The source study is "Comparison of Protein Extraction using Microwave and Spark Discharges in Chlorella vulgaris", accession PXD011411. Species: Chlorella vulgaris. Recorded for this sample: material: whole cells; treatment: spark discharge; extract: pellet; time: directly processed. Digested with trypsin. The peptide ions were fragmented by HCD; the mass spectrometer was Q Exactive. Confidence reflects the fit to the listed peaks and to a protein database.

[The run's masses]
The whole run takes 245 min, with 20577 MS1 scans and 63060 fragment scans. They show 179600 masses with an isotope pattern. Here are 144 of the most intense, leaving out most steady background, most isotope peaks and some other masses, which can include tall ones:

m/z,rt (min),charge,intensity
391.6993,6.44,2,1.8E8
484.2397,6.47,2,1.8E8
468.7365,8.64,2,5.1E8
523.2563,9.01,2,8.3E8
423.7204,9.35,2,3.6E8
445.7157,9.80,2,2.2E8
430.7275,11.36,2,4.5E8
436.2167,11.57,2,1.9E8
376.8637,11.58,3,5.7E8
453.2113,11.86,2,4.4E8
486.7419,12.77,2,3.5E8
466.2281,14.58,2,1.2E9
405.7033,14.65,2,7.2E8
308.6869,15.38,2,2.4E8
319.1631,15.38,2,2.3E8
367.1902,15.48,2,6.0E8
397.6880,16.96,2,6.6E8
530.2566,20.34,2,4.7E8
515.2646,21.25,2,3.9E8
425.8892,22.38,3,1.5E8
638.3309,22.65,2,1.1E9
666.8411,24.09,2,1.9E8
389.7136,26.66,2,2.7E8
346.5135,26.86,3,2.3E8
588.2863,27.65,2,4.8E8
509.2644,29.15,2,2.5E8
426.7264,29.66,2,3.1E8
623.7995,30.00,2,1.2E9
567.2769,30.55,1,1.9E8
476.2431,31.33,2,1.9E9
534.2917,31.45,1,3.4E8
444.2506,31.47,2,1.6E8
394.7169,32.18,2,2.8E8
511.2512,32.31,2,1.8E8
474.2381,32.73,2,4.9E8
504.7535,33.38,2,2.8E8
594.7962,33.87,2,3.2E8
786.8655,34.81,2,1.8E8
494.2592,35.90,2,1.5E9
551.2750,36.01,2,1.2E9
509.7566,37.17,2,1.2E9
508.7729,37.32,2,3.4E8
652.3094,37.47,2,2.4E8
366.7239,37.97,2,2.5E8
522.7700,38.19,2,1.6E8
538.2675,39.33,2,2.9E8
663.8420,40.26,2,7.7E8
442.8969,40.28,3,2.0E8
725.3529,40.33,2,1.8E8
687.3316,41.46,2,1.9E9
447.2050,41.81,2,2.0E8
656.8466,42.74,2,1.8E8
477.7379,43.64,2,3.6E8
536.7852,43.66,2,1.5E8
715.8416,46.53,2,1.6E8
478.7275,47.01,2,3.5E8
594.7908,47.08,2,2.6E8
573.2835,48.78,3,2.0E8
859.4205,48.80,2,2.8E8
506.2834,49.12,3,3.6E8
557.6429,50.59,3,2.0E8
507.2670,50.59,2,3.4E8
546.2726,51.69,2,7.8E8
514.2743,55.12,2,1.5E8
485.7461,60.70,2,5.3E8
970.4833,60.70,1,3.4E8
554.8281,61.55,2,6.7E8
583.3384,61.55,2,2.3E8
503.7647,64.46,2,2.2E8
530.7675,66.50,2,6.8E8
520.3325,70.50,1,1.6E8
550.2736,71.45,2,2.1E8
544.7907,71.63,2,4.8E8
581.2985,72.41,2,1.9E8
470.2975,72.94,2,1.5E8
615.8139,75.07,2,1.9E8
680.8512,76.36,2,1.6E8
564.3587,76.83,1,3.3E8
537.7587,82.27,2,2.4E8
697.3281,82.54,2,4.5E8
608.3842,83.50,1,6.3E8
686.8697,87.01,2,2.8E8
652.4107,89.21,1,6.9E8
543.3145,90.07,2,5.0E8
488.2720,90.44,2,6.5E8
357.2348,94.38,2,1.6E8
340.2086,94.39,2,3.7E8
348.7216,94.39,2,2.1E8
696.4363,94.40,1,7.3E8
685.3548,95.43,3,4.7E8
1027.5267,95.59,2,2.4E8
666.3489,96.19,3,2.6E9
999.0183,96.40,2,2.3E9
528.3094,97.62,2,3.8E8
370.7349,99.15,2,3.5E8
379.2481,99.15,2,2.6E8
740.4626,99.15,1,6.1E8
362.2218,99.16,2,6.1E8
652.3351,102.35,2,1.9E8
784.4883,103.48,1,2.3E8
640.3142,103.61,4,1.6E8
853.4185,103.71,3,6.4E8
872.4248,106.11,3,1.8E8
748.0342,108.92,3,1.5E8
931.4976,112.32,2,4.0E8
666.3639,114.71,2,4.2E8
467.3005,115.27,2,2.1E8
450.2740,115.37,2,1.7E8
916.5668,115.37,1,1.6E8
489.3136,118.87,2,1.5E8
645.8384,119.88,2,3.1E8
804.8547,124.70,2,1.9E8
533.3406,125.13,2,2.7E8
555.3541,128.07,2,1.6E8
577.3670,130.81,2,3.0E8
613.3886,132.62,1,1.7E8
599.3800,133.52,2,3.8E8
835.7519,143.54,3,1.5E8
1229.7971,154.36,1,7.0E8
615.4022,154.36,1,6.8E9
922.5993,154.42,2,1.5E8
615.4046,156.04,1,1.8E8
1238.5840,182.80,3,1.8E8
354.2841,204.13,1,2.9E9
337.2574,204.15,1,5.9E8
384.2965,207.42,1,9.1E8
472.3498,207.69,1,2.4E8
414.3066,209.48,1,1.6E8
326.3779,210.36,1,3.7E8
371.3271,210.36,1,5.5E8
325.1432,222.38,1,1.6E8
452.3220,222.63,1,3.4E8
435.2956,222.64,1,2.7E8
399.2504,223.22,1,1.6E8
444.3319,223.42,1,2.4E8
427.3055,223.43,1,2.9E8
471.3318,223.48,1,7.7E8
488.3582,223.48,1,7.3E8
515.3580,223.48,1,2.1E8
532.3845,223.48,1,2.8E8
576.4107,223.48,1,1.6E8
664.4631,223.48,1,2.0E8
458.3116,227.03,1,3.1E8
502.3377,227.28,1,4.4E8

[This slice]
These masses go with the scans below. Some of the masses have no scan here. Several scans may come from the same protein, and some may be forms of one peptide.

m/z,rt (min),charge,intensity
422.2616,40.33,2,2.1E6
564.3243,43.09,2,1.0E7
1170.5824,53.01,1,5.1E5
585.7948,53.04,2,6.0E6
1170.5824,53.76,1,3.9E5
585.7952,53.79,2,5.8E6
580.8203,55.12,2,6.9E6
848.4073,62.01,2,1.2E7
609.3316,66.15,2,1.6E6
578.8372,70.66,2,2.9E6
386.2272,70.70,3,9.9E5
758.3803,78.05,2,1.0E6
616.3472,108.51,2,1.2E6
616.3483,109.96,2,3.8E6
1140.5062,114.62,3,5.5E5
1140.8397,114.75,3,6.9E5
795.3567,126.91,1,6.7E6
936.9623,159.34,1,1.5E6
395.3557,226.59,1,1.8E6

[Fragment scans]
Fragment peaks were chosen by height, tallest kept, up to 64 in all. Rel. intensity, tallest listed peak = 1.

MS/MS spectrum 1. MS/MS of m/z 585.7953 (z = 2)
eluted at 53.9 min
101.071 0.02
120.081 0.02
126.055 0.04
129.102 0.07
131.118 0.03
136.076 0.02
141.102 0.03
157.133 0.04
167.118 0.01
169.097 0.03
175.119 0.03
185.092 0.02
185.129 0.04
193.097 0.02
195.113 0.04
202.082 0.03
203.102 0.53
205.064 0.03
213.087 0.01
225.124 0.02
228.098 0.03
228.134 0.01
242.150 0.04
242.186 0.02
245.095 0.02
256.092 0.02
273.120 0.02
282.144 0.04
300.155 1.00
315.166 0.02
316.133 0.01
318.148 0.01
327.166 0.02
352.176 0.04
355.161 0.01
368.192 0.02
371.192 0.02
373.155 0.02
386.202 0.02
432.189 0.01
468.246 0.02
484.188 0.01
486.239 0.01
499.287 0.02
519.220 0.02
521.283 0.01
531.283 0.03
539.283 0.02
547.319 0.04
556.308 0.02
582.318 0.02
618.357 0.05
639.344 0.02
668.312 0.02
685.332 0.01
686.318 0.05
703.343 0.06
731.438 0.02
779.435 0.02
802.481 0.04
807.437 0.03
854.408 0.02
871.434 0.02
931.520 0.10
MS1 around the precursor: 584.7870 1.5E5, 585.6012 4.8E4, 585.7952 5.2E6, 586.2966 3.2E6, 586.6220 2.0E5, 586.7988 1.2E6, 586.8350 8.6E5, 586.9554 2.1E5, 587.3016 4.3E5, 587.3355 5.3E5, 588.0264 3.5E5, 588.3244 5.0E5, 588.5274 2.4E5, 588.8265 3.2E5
What each peak is: int. PA-CO (141.10), a2 (157.13), b2-H2O (167.12), int. PA (169.10), y2-H2O (185.09), b2 (185.13), int. PP (195.11), int. SN (202.08), y2 (203.10), int. GM[Oxidation] (205.06), int. NL (228.13), int. M[Oxidation]P (245.10), int. ASN (273.12), y3-H2O (282.14), y3 (300.16), int. SNL (315.17), int. M[Oxidation]PA (316.13), int. LGM[Oxidation] (318.15), b4-H2O (368.19), y4 (371.19), int. GM[Oxidation]PA (373.16), b4 (386.20), int. NLGM[Oxidation] (432.19), y5 (468.25), b5 (499.29), b6-NH3 (539.28), b6 (556.31), b7-CH4SO (639.34), b7-H2O (685.33), b7-NH3 (686.32), b7 (703.34), b9-CH4SO (807.44), b9-NH3 (854.41), b9 (871.43)
Putative IDs:
- LASNLGM[Oxidation]PAPPS (prob. 99%)
From: Nucleoid-associated chloroplastic (D9Q98_005079, A0A9D4YXB6)

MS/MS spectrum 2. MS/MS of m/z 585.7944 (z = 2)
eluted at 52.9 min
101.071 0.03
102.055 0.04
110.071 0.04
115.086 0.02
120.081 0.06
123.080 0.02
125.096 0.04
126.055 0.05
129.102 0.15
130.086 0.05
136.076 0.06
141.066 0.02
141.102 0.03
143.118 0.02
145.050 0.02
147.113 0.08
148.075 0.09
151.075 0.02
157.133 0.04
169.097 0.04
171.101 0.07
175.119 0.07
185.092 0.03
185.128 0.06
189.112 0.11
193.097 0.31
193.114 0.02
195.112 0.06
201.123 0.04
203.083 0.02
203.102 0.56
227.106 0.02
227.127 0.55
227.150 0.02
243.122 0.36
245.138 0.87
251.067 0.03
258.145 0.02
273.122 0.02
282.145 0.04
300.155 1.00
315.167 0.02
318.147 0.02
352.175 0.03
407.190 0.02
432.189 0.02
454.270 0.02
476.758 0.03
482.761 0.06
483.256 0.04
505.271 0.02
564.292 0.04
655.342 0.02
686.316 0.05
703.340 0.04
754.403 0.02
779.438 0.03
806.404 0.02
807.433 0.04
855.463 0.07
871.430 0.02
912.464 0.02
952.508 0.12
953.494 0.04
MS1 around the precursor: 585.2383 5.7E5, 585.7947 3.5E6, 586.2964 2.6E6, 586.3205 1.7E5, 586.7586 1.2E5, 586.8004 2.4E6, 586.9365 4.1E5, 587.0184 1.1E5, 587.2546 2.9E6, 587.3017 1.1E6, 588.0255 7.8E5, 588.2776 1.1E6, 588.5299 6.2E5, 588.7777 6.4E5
The same precursor as scan 1. Recurring here: that scan's b2, b7, b9, y2 and y3.
What each peak is: a2 (157.13), y2-H2O (185.09), b2 (185.13), y2 (203.10), y3-H2O (282.15), y3 (300.16), int. SNL (315.17), int. LGM[Oxidation] (318.15), int. NLGM[Oxidation] (432.19), b7-NH3 (686.32), b7 (703.34), b9-CH4SO (807.43), b9 (871.43)
Putative IDs:
- LASNLGM[Oxidation]PAPPS (prob. 90%)
From: Nucleoid-associated chloroplastic (D9Q98_005079, A0A9D4YXB6)

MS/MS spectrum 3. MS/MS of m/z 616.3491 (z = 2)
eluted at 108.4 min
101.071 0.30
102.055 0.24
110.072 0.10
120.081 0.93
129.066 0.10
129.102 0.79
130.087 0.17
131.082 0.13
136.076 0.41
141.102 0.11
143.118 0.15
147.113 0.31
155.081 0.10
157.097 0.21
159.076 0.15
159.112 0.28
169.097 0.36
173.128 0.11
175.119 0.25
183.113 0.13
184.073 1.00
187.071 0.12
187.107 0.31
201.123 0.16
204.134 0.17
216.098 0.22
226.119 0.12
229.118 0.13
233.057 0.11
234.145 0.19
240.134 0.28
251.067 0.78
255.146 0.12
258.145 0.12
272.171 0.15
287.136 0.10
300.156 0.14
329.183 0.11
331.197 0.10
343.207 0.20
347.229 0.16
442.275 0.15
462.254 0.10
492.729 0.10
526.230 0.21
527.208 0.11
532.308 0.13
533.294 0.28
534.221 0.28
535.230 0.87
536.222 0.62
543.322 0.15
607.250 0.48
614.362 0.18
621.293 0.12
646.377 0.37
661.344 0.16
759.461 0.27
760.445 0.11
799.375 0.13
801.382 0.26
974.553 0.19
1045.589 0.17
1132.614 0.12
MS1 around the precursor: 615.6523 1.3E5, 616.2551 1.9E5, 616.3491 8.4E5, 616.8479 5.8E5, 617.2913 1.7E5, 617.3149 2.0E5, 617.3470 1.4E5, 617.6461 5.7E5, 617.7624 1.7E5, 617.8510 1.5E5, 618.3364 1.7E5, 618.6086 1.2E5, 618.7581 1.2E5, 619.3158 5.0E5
What each peak is: Q immonium (101.07), y1-H2O (129.10), y1-NH3 (130.09), y1 (147.11), a2 (159.11), b2-H2O (169.10), b2 (187.11), y2 (234.15), b3-H2O (240.13), b3 (258.15), int. ASQ (287.14), int. IAD (300.16), int. SQI (329.18), y3 (347.23), y4 (462.25), y5 (533.29), y6 (646.38), y7 (759.46), y9 (974.55), y10 (1045.59), y11 (1132.61)
Putative IDs:
- VSASQIIADLSK (prob. 99%)
From: L-dopachrome isomerase (D9Q98_008948, A0A9D4TH04)

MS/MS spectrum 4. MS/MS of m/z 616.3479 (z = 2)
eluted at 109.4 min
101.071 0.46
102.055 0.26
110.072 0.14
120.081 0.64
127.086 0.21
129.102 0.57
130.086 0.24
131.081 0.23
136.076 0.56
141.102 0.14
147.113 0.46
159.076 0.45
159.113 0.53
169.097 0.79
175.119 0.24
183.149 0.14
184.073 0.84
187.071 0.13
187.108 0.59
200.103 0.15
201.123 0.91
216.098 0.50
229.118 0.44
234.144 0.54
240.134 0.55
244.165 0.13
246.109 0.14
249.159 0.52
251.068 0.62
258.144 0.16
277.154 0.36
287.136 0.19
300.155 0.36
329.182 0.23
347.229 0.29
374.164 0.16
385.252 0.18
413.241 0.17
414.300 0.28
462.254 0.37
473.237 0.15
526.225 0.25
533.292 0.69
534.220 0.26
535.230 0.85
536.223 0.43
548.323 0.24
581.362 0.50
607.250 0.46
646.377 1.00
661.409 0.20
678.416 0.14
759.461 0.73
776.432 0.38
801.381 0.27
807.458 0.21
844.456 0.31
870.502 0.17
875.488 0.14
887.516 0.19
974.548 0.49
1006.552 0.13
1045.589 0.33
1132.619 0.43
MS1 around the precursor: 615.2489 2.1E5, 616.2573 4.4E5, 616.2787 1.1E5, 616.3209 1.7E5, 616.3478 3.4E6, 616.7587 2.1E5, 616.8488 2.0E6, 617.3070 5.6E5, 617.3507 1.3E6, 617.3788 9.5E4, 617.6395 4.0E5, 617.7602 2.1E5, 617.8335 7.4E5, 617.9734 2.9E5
Same precursor as scan 3. Shared peaks include that scan's y3, y4, y5, y6, y7, y9, y10 and y11.
What each peak is: Q immonium (101.07), y1-H2O (129.10), y1-NH3 (130.09), y1 (147.11), a2 (159.11), b2-H2O (169.10), b2 (187.11), y2 (234.14), b3-H2O (240.13), int. SAS (246.11), b3 (258.14), int. ASQ (287.14), int. IAD (300.16), int. SQI (329.18), y3 (347.23), int. SASQ (374.16), int. IIAD (413.24), y4 (462.25), b5 (473.24), y5 (533.29), y6 (646.38), y7 (759.46), y8 (887.52), y9 (974.55), y10 (1045.59), y11 (1132.62)
Putative IDs:
- VSASQIIADLSK (prob. 99%)
From: L-dopachrome isomerase (D9Q98_008948, A0A9D4TH04)

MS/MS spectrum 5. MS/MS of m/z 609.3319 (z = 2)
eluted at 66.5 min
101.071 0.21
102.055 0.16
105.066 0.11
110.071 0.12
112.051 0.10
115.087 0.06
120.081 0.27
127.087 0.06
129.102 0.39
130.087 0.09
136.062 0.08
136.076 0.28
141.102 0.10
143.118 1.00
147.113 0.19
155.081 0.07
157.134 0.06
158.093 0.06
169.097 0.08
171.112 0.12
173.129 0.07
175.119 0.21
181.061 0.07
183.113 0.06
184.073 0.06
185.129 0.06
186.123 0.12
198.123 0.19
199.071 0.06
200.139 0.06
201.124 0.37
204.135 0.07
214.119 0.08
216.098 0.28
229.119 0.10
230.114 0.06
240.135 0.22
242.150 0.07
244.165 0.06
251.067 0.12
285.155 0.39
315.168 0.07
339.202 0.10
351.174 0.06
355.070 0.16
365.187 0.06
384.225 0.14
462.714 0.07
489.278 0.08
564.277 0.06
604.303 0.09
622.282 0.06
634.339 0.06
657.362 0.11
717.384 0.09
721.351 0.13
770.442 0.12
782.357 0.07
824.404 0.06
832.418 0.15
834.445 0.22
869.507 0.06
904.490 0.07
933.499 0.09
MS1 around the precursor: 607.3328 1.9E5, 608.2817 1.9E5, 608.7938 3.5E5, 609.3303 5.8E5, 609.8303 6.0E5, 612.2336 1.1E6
What each peak is: Q immonium (101.07), E immonium (102.06), y1-H2O (129.10), y1-NH3 (130.09), a1 (143.12), y1 (147.11), b1 (171.11), b2 (285.16), y3 (365.19), b3 (384.23), y5 (622.28), y6 (721.35), y7-CH4SO (770.44), y7 (834.45), y8-CH4SO (869.51), y8 (933.50)
Putative IDs:
- [Carbamidomethyl]-LNVLVQEAM[Oxidation]K (prob. 90%)
From: Nucleoid-associated chloroplastic (D9Q98_005079, A0A9D4YXB6)

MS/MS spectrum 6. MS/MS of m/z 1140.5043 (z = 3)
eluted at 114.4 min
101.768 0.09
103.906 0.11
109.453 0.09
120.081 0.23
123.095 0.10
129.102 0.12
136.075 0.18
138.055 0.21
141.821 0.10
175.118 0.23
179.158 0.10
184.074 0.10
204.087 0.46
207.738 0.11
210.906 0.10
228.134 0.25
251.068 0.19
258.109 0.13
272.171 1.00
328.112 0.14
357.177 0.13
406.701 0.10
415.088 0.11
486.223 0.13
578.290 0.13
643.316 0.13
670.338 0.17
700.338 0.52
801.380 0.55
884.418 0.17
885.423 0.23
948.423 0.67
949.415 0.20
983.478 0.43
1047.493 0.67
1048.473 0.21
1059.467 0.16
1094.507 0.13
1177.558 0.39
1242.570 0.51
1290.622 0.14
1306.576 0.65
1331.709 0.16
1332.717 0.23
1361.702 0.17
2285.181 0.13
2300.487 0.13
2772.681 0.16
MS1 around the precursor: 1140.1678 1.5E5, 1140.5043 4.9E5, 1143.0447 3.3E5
What each peak is: F immonium (120.08), y1 (175.12), b2 (228.13), int. QE (258.11), y2 (272.17), b3 (357.18), b4 (486.22), y5 (643.32), b6 (670.34), y6 (700.34), y7 (801.38), y8-CH4SO (884.42), b8 (885.42), y8 (948.42), y9 (1047.49), y11 (1306.58)
Putative IDs:
- VQEELANTEFEGFSSDETVC[Carbamidomethyl]VVM[Oxidation]TGNQEPR at M+1 (prob. 85%)
From: Nucleoid-associated chloroplastic (D9Q98_005079, A0A9D4YXB6)

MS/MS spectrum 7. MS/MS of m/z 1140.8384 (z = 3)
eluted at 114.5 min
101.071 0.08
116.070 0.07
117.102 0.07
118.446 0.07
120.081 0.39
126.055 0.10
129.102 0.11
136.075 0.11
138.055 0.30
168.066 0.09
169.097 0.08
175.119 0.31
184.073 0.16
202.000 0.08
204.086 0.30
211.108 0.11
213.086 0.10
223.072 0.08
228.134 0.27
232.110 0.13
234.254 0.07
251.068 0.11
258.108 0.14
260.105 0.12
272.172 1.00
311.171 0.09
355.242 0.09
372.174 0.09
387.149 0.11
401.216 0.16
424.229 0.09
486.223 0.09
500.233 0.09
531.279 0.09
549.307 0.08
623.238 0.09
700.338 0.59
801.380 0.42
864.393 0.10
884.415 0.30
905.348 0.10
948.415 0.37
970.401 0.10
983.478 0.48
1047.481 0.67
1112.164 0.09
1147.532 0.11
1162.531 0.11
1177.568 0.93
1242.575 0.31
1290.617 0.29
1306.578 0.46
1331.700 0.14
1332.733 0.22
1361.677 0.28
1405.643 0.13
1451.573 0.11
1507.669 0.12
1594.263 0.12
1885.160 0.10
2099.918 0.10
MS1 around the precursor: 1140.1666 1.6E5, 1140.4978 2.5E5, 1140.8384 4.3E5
What each peak is: Q immonium (101.07), F immonium (120.08), y1 (175.12), b2-NH3 (211.11), b2 (228.13), int. VC[Carbamidomethyl]-CO (232.11), int. QE (258.11), int. VC[Carbamidomethyl] (260.11), y2 (272.17), int. EEL (372.17), int. QEE (387.15), y3 (401.22), b4 (486.22), int. QEEL (500.23), y6 (700.34), y7 (801.38), y8-CH4SO (884.42), y8 (948.42), y9 (1047.48), b10 (1162.53), y11 (1306.58), y12 (1405.64)
Putative IDs:
- VQEELAN[Deamidated]TEFEGFSSDETVC[Carbamidomethyl]VVM[Oxidation]TGNQEPR at M+1 (prob. 55%)
- VQEELANTEFEGFSSDETVC[Carbamidomethyl]VVM[Oxidation]TGNQEPR at M+2 (prob. 35%)
From: Nucleoid-associated chloroplastic (D9Q98_005079, A0A9D4YXB6)

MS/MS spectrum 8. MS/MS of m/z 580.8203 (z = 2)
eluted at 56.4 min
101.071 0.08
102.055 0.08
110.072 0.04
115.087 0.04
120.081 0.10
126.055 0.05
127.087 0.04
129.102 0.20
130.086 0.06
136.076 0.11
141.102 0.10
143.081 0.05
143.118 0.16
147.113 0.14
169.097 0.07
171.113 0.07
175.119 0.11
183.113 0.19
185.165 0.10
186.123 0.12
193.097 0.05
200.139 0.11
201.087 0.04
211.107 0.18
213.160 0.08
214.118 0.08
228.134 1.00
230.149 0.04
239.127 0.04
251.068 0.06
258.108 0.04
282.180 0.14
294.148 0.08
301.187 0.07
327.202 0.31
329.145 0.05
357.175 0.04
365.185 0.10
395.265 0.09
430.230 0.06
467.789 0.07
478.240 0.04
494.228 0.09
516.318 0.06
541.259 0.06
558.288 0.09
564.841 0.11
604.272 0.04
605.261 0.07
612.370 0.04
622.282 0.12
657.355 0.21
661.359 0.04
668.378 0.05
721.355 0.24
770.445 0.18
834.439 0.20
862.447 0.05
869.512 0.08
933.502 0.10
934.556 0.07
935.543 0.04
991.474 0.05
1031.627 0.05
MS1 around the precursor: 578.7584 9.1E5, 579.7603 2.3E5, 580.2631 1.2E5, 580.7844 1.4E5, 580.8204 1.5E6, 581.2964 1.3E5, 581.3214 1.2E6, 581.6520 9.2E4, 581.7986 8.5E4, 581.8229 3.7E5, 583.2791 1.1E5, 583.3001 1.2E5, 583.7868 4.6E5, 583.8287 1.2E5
Compared with scan 5, the neutral mass is about 57.02 Da lighter. Recurring here: scan 5's y1, y3, y5, y6, y7 and y8. Moved by the same mass: that scan's b2 to 228.13, b3 to 327.20.
What each peak is: Q immonium (101.07), E immonium (102.06), y1-H2O (129.10), y1-NH3 (130.09), y1 (147.11), int. VL-CO (185.17), int. NV-CO (186.12), a2 (200.14), int. EA (201.09), b2-NH3 (211.11), int. VL (213.16), int. NV (214.12), b2 (228.13), y2-CH4SO (230.15), int. QE (258.11), y2 (294.15), y3-CH4SO (301.19), b3 (327.20), int. QEA (329.15), int. VQE (357.18), y3 (365.19), y4-CH4SO (430.23), y4 (494.23), y5-CH4SO (558.29), y5-H2O (604.27), y5-NH3 (605.26), y5 (622.28), y6-CH4SO (657.36), y6 (721.36), y7-CH4SO (770.45), y7 (834.44), y8-CH4SO (869.51), y8 (933.50)
Putative IDs:
- LNVLVQEAM[Oxidation]K (prob. 99%)
From: Nucleoid-associated chloroplastic (D9Q98_005079, A0A9D4YXB6)

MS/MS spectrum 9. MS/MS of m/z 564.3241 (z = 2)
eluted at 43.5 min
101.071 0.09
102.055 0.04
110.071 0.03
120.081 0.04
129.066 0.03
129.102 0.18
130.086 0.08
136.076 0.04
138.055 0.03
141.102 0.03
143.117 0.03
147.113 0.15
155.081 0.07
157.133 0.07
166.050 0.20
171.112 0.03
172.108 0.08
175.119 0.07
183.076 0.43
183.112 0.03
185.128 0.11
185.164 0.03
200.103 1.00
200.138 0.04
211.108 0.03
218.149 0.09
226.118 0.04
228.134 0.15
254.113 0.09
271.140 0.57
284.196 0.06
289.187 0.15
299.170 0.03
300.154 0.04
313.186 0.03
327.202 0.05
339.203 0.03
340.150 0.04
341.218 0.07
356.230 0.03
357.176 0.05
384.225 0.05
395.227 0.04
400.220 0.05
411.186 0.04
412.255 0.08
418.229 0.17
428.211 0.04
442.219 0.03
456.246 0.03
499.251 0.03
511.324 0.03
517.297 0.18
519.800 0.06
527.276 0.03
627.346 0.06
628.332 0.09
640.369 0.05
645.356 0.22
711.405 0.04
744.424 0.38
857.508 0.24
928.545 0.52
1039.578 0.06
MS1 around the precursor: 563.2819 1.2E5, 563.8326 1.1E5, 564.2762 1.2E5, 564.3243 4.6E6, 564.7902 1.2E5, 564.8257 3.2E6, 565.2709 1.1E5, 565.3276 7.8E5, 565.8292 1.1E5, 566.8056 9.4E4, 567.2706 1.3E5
What each peak is: Q immonium (101.07), E immonium (102.06), y1-H2O (129.10), y1-NH3 (130.09), y1 (147.11), int. AL-CO (157.13), a2 (172.11), b2-NH3 (183.08), int. AL (185.13), b2 (200.10), y2-H2O (200.14), y2 (218.15), int. VQ (228.13), b3-NH3 (254.11), b3 (271.14), int. ALV (284.20), y3 (289.19), int. VEA (300.15), int. QAL (313.19), int. VQV (327.20), int. LVQ (341.22), a4 (356.23), int. QVE (357.18), b4 (384.23), y4-H2O (400.22), int. QALV (412.26), y4 (418.23), int. QVEA (428.21), int. VQVE (456.25), y5 (517.30), y10-H2O++ (519.80), y6-H2O (627.35), y6-NH3 (628.33), y6 (645.36), y7 (744.42), y8 (857.51), y9 (928.55), y10-NH3 (1039.58)
Putative IDs:
- AQALVQVEAAK (prob. 99%)
From: Nucleoid-associated chloroplastic (D9Q98_005079, A0A9D4YXB6)

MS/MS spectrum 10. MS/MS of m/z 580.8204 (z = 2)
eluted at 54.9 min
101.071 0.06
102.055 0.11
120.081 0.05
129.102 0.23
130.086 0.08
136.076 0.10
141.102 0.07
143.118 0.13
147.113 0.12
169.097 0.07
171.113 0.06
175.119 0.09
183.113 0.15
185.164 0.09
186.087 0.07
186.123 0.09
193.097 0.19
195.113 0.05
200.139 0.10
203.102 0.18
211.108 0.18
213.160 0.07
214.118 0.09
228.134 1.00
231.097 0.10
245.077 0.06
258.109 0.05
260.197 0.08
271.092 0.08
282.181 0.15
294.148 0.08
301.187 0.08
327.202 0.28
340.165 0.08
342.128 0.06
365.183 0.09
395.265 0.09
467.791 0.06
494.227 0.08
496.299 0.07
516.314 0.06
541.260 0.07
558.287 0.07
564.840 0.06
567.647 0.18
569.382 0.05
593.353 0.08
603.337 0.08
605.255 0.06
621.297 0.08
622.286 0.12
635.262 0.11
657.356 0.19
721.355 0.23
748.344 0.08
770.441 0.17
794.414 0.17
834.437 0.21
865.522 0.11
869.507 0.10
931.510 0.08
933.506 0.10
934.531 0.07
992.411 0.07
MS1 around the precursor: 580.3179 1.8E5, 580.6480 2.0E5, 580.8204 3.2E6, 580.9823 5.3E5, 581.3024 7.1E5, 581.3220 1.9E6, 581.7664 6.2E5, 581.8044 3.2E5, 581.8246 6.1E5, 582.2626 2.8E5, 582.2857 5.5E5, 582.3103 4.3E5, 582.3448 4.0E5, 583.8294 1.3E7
The same precursor as scan 8, but 2 min earlier. Shared peaks include scan 8's y1, y2, y3, y4, y5, y6, y7 and y8.
What each peak is: Q immonium (101.07), E immonium (102.06), y1-H2O (129.10), y1-NH3 (130.09), y1 (147.11), a2 (200.14), b2-NH3 (211.11), b2 (228.13), y2 (294.15), y3-CH4SO (301.19), b3 (327.20), y3 (365.18), y4 (494.23), y5-CH4SO (558.29), y5-NH3 (605.26), y5 (622.29), y6-CH4SO (657.36), y6 (721.36), y7-CH4SO (770.44), y7 (834.44), y8-CH4SO (869.51), y8 (933.51)
Putative IDs:
- LNVLVQEAM[Oxidation]K (prob. 99%)
From: Nucleoid-associated chloroplastic (D9Q98_005079, A0A9D4YXB6)

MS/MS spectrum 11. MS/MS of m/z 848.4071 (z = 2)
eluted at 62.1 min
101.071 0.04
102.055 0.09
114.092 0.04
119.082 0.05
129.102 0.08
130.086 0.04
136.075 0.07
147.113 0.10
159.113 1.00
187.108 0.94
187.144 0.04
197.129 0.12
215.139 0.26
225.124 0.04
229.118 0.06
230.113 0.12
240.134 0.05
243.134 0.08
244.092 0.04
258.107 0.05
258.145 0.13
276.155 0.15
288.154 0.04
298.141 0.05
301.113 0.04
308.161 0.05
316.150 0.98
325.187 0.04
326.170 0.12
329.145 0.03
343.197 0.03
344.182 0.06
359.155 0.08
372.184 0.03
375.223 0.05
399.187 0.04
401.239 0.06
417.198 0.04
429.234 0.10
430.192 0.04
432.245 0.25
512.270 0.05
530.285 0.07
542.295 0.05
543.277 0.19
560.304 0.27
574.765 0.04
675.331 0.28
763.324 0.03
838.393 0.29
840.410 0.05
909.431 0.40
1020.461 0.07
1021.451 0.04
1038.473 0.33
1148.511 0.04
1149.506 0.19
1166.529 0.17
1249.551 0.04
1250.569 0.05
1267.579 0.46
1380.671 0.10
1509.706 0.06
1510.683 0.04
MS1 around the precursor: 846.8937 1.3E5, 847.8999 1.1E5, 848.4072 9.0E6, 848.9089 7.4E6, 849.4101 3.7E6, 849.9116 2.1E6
What each peak is: Q immonium (101.07), E immonium (102.06), y1-H2O (129.10), y1-NH3 (130.09), Y immonium (136.08), y1 (147.11), a2 (159.11), b2 (187.11), int. IT-CO (187.14), int. IT-H2O (197.13), int. IT (215.14), int. EI-H2O (225.12), int. VE (229.12), int. TQ (230.11), int. EI (243.13), int. DQ (244.09), int. QE (258.11), y2-H2O (258.15), y2 (276.16), a3 (288.15), b3-H2O (298.14), int. DQG (301.11), b3 (316.15), int. ITQ-H2O (325.19), int. EIT-H2O (326.17), int. QEA (329.15), int. ITQ (343.20), int. EIT (344.18), int. TQE (359.16), y3 (375.22), a4 (401.24), b4 (429.23), int. TQEA (430.19), y4 (432.25), b5-H2O (512.27), b5 (530.29), y5-H2O (542.30), y5-NH3 (543.28), y5 (560.30), y10-H2O++ (574.77), y6 (675.33), y7 (838.39), b8-H2O (840.41), y8 (909.43), y9-H2O (1020.46), y9-NH3 (1021.45), y9 (1038.47), y10-H2O (1148.51), y10-NH3 (1149.51), y10 (1166.53), y11 (1267.58), y12 (1380.67), y13 (1509.71)
Putative IDs:
- SVEITQEAYDQGVEK (prob. 99%)
From: Nucleoid-associated chloroplastic (D9Q98_005079, A0A9D4YXB6)

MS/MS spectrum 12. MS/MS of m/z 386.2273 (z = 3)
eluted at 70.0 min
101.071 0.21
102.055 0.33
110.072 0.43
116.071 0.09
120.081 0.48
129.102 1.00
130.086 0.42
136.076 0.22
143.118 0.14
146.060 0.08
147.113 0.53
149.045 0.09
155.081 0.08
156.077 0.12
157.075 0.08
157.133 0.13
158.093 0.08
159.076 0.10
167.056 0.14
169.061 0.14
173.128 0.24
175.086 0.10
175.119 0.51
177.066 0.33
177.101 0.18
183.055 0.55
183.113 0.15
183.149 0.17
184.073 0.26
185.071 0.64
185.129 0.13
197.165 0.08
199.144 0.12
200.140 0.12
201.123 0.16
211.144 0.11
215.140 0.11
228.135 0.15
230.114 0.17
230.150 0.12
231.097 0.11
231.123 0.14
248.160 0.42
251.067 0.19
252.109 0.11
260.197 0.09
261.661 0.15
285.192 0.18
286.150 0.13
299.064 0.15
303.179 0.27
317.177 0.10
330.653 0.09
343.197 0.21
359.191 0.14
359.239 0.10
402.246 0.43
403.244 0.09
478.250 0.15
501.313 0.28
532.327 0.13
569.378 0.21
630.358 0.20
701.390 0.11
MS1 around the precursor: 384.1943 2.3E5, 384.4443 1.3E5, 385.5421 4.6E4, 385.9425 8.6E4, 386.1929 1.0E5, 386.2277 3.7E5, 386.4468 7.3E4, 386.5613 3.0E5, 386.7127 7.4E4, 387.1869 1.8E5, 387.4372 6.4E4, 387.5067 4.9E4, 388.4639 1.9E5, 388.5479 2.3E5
What each peak is: Q immonium (101.07), E immonium (102.06), y1-NH3 (158.09), a2 (173.13), y1 (175.12), b2-H2O (183.11), b2 (201.12), int. SAA (230.11), y2-NH3 (286.15), y2 (303.18), b4 (343.20), y3 (402.25), y4 (501.31), y5 (630.36), y6 (701.39)
Putative IDs:
- ISAALAEVVQR (prob. 99%)
From: L-dopachrome isomerase (D9Q98_008948, A0A9D4TH04)

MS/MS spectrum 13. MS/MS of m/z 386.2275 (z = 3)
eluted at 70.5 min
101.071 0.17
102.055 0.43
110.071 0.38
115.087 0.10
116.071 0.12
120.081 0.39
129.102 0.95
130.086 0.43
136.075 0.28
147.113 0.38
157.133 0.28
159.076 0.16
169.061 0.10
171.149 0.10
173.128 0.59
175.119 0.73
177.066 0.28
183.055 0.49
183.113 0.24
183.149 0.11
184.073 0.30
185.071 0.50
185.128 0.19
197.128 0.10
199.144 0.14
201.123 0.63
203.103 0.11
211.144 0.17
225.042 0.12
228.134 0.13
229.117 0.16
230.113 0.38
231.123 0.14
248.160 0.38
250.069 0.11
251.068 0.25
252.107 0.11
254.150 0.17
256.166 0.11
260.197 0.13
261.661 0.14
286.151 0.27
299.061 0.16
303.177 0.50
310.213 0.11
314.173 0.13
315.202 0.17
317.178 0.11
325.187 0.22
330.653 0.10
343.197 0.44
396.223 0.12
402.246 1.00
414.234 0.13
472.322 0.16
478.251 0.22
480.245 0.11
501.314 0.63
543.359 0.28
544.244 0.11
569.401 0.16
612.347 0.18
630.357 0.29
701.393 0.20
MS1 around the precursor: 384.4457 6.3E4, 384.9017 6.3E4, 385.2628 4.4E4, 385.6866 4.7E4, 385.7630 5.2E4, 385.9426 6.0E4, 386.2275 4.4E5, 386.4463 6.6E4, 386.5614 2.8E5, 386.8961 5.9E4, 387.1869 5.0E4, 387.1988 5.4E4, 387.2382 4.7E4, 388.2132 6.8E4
Same precursor as scan 12. The peaks in common include scan 12's b2, b4, y1, y2, y3, y4, y5 and y6.
What each peak is: Q immonium (101.07), E immonium (102.06), a2 (173.13), y1 (175.12), b2-H2O (183.11), b2 (201.12), int. SAA (230.11), b3-H2O (254.15), int. AAL (256.17), y2-NH3 (286.15), y2 (303.18), int. LAE (314.17), a4 (315.20), b4-H2O (325.19), b4 (343.20), y3 (402.25), y4 (501.31), y5-H2O (612.35), y5 (630.36), y6 (701.39)
Putative IDs:
- ISAALAEVVQR (prob. 99%)
From: L-dopachrome isomerase (D9Q98_008948, A0A9D4TH04)

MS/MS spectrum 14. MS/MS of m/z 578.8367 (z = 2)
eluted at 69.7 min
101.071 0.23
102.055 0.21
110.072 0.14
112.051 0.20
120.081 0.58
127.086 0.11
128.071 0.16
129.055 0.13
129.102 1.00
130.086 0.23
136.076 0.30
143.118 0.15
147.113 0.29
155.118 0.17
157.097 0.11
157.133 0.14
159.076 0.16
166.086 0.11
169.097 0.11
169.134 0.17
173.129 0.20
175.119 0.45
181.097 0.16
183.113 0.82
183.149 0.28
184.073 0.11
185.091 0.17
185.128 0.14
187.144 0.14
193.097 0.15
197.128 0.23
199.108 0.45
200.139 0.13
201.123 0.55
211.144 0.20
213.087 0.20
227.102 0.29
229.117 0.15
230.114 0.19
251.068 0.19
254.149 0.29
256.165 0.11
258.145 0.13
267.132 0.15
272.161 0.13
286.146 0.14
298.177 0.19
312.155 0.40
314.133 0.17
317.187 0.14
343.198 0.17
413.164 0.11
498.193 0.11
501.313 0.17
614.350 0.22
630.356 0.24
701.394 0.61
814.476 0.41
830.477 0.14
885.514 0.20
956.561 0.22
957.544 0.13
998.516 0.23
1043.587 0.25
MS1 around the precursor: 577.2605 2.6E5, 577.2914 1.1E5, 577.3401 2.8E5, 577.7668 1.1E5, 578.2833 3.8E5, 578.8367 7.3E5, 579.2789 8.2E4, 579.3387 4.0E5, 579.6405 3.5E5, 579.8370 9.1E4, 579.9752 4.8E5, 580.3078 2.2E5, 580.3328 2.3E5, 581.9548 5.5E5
Same neutral mass as scan 12, at another charge and at about the same time. Shared peaks include scan 12's b2, b4, y1, y4, y5 and y6.
What each peak is: Q immonium (101.07), E immonium (102.06), a2 (173.13), y1 (175.12), b2-H2O (183.11), b2 (201.12), int. SAA (230.11), b3-H2O (254.15), int. AAL (256.17), b3 (272.16), b4 (343.20), y4 (501.31), y5 (630.36), y6 (701.39), y7 (814.48), y8 (885.51), y9 (956.56), y10 (1043.59)
Putative IDs:
- ISAALAEVVQR (prob. 99%)
From: L-dopachrome isomerase (D9Q98_008948, A0A9D4TH04)

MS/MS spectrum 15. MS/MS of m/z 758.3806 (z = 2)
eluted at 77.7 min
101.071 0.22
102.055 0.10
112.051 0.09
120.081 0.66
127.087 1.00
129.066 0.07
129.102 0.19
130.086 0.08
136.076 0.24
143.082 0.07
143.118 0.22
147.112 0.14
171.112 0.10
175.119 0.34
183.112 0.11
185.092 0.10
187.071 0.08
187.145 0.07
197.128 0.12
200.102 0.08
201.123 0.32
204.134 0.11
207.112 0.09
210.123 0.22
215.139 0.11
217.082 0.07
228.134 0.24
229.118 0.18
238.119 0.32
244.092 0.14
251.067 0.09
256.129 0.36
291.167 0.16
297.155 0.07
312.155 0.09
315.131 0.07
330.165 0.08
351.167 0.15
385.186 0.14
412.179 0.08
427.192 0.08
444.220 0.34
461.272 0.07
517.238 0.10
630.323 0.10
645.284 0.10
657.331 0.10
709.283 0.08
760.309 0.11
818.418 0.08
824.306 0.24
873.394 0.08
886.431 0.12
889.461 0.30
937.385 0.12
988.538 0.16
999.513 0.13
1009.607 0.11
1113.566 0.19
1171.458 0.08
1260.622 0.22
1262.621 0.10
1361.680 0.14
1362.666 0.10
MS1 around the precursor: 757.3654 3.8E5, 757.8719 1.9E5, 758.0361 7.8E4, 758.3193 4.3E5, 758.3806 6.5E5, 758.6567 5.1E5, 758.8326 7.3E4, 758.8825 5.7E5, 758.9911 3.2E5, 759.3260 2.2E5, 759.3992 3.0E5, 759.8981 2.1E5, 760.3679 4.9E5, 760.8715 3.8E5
What each peak is: Q immonium (101.07), F immonium (120.08), a1 (127.09), y1 (175.12), int. VP (197.13), a2 (228.13), b2-H2O (238.12), b2 (256.13), b3-H2O (385.19), y4-NH3 (427.19), y4 (444.22), b4 (517.24), b5 (630.32), y6 (657.33), y8 (886.43), y9 (999.51), y10 (1113.57), y11 (1260.62), y12 (1361.68)
Putative IDs:
- [Carbamidomethyl]-PTFNLQTNVPGDR (prob. 75%)
From: L-dopachrome isomerase (D9Q98_008948, A0A9D4TH04), if the peptide is right

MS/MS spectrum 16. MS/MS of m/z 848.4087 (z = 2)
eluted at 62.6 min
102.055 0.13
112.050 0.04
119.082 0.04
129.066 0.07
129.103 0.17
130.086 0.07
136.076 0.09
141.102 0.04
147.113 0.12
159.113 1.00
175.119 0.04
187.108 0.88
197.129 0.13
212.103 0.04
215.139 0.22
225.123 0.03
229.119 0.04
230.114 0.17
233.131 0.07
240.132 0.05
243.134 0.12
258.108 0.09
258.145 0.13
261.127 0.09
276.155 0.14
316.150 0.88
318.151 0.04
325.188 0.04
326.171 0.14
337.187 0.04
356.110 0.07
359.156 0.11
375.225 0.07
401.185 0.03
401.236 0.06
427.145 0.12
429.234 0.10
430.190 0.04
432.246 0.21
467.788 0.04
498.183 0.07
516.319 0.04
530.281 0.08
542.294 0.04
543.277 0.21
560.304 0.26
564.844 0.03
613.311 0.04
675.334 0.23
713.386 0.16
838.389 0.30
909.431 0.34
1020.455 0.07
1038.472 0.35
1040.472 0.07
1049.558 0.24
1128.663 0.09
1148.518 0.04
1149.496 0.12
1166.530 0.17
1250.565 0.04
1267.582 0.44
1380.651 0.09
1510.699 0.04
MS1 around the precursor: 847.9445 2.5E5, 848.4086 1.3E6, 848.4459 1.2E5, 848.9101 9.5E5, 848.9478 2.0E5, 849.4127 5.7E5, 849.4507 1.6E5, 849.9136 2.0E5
Same precursor as scan 11. Recurring here: that scan's y5, y6, y7, y8, y9, y10, y11 and y12.
What each peak is: E immonium (102.06), y1-H2O (129.10), y1-NH3 (130.09), Y immonium (136.08), y1 (147.11), a2 (159.11), b2 (187.11), int. IT-H2O (197.13), int. TQ-H2O (212.10), int. IT (215.14), int. EI-H2O (225.12), int. VE (229.12), int. TQ (230.11), int. EI (243.13), int. QE (258.11), y2-H2O (258.15), y2 (276.16), b3 (316.15), int. TQE (359.16), y3 (375.23), b4 (429.23), int. TQEA (430.19), y4 (432.25), b5 (530.28), y5-H2O (542.29), y5-NH3 (543.28), y5 (560.30), y6 (675.33), y7 (838.39), y8 (909.43), y9-H2O (1020.46), y9 (1038.47), y10-H2O (1148.52), y10-NH3 (1149.50), y10 (1166.53), y11-NH3 (1250.57), y11 (1267.58), y12 (1380.65)
Putative IDs:
- SVEITQEAYDQGVEK (prob. 99%)
From: Nucleoid-associated chloroplastic (D9Q98_005079, A0A9D4YXB6)

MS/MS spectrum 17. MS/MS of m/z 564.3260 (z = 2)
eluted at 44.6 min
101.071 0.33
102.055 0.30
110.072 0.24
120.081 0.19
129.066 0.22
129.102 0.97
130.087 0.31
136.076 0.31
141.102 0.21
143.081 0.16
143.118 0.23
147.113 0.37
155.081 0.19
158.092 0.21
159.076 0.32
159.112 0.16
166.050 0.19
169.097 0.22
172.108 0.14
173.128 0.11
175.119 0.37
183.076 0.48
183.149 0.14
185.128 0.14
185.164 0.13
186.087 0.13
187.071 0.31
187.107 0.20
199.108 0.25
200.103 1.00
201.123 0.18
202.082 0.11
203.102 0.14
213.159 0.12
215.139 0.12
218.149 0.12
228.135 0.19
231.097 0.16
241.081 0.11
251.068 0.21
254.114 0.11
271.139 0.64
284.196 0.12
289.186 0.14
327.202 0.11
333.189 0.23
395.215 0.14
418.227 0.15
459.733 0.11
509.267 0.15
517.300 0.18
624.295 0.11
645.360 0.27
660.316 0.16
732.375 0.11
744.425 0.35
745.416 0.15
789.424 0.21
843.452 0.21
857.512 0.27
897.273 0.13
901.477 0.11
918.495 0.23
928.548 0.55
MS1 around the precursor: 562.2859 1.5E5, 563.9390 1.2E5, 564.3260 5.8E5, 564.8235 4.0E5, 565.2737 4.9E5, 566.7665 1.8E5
The same precursor as scan 9. Recurring here: that scan's y2, y3, y4, y5, y6, y7, y8 and y9.
What each peak is: Q immonium (101.07), E immonium (102.06), y1-H2O (129.10), y1-NH3 (130.09), y1 (147.11), a2 (172.11), b2-NH3 (183.08), b2 (200.10), y2-NH3 (201.12), y2 (218.15), b3-NH3 (254.11), b3 (271.14), int. ALV (284.20), y3 (289.19), int. VQV (327.20), y4 (418.23), y5 (517.30), y6 (645.36), y7 (744.43), y8 (857.51), y9 (928.55)
Putative IDs:
- AQALVQVEAAK (prob. 99%)
From: Nucleoid-associated chloroplastic (D9Q98_005079, A0A9D4YXB6)

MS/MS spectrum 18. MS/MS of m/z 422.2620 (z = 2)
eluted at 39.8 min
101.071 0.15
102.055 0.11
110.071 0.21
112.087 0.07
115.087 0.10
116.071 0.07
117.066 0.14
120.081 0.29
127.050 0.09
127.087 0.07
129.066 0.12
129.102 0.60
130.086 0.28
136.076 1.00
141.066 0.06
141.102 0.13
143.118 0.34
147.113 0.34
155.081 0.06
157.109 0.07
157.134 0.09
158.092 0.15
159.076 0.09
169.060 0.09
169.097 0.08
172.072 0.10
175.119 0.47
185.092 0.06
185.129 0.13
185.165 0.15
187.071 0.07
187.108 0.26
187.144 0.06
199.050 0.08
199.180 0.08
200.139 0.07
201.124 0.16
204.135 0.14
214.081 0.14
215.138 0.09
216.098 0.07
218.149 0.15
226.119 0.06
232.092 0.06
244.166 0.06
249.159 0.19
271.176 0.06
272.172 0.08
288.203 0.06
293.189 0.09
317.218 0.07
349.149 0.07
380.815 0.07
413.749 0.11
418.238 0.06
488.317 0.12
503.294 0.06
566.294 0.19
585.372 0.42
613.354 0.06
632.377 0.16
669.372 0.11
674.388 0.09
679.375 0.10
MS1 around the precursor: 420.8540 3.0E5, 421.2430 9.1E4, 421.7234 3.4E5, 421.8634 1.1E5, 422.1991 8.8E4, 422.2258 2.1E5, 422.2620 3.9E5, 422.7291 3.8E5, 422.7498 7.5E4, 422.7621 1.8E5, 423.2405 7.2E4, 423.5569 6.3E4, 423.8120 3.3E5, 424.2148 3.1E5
What each peak is: none made
Putative IDs: unassigned

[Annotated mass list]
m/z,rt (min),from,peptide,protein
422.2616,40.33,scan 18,unknown,-
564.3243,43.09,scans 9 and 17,AQALVQVEAAK,Nucleoid-associated chloroplastic (A0A9D4YXB6)
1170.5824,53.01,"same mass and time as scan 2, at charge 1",LASNLGM[Oxidation]PAPPS,Nucleoid-associated chloroplastic (A0A9D4YXB6)
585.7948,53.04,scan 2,LASNLGM[Oxidation]PAPPS,Nucleoid-associated chloroplastic (A0A9D4YXB6)
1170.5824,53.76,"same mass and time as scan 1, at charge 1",LASNLGM[Oxidation]PAPPS,Nucleoid-associated chloroplastic (A0A9D4YXB6)
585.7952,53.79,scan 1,LASNLGM[Oxidation]PAPPS,Nucleoid-associated chloroplastic (A0A9D4YXB6)
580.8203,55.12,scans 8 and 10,LNVLVQEAM[Oxidation]K,Nucleoid-associated chloroplastic (A0A9D4YXB6)
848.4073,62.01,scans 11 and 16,SVEITQEAYDQGVEK,Nucleoid-associated chloroplastic (A0A9D4YXB6)
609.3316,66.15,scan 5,[Carbamidomethyl]-LNVLVQEAM[Oxidation]K,Nucleoid-associated chloroplastic (A0A9D4YXB6)
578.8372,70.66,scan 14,ISAALAEVVQR,L-dopachrome isomerase (A0A9D4TH04)
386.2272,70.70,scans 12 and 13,ISAALAEVVQR,L-dopachrome isomerase (A0A9D4TH04)
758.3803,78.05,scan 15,[Carbamidomethyl]-PTFNLQTNVPGDR (uncertain),"L-dopachrome isomerase (A0A9D4TH04), if the peptide is right"
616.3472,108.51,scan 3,VSASQIIADLSK,L-dopachrome isomerase (A0A9D4TH04)
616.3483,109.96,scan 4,VSASQIIADLSK,L-dopachrome isomerase (A0A9D4TH04)
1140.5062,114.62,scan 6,VQEELANTEFEGFSSDETVC[Carbamidomethyl]VVM[Oxidation]TGNQEPR at M+1,Nucleoid-associated chloroplastic (A0A9D4YXB6)
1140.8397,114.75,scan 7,VQEELAN[Deamidated]TEFEGFSSDETVC[Carbamidomethyl]VVM[Oxidation]TGNQEPR at M+1 (uncertain),Nucleoid-associated chloroplastic (A0A9D4YXB6)
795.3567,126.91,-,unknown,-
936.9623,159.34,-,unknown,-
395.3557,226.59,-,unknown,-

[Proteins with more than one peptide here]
- Scans 1, 2, 5, 6, 7, 8, 9, 10, 11, 16 and 17: 5 peptides of Nucleoid-associated chloroplastic (D9Q98_005079, A0A9D4YXB6). These scans cover residues 64-129 and 146-157 of its 157 residues.
- Scans 3, 4, 12, 13 and 14: 2 peptides of L-dopachrome isomerase (D9Q98_008948, A0A9D4TH04). These scans cover residues 15-26 and 77-87 of its 115 residues. Scan 15 may belong here too.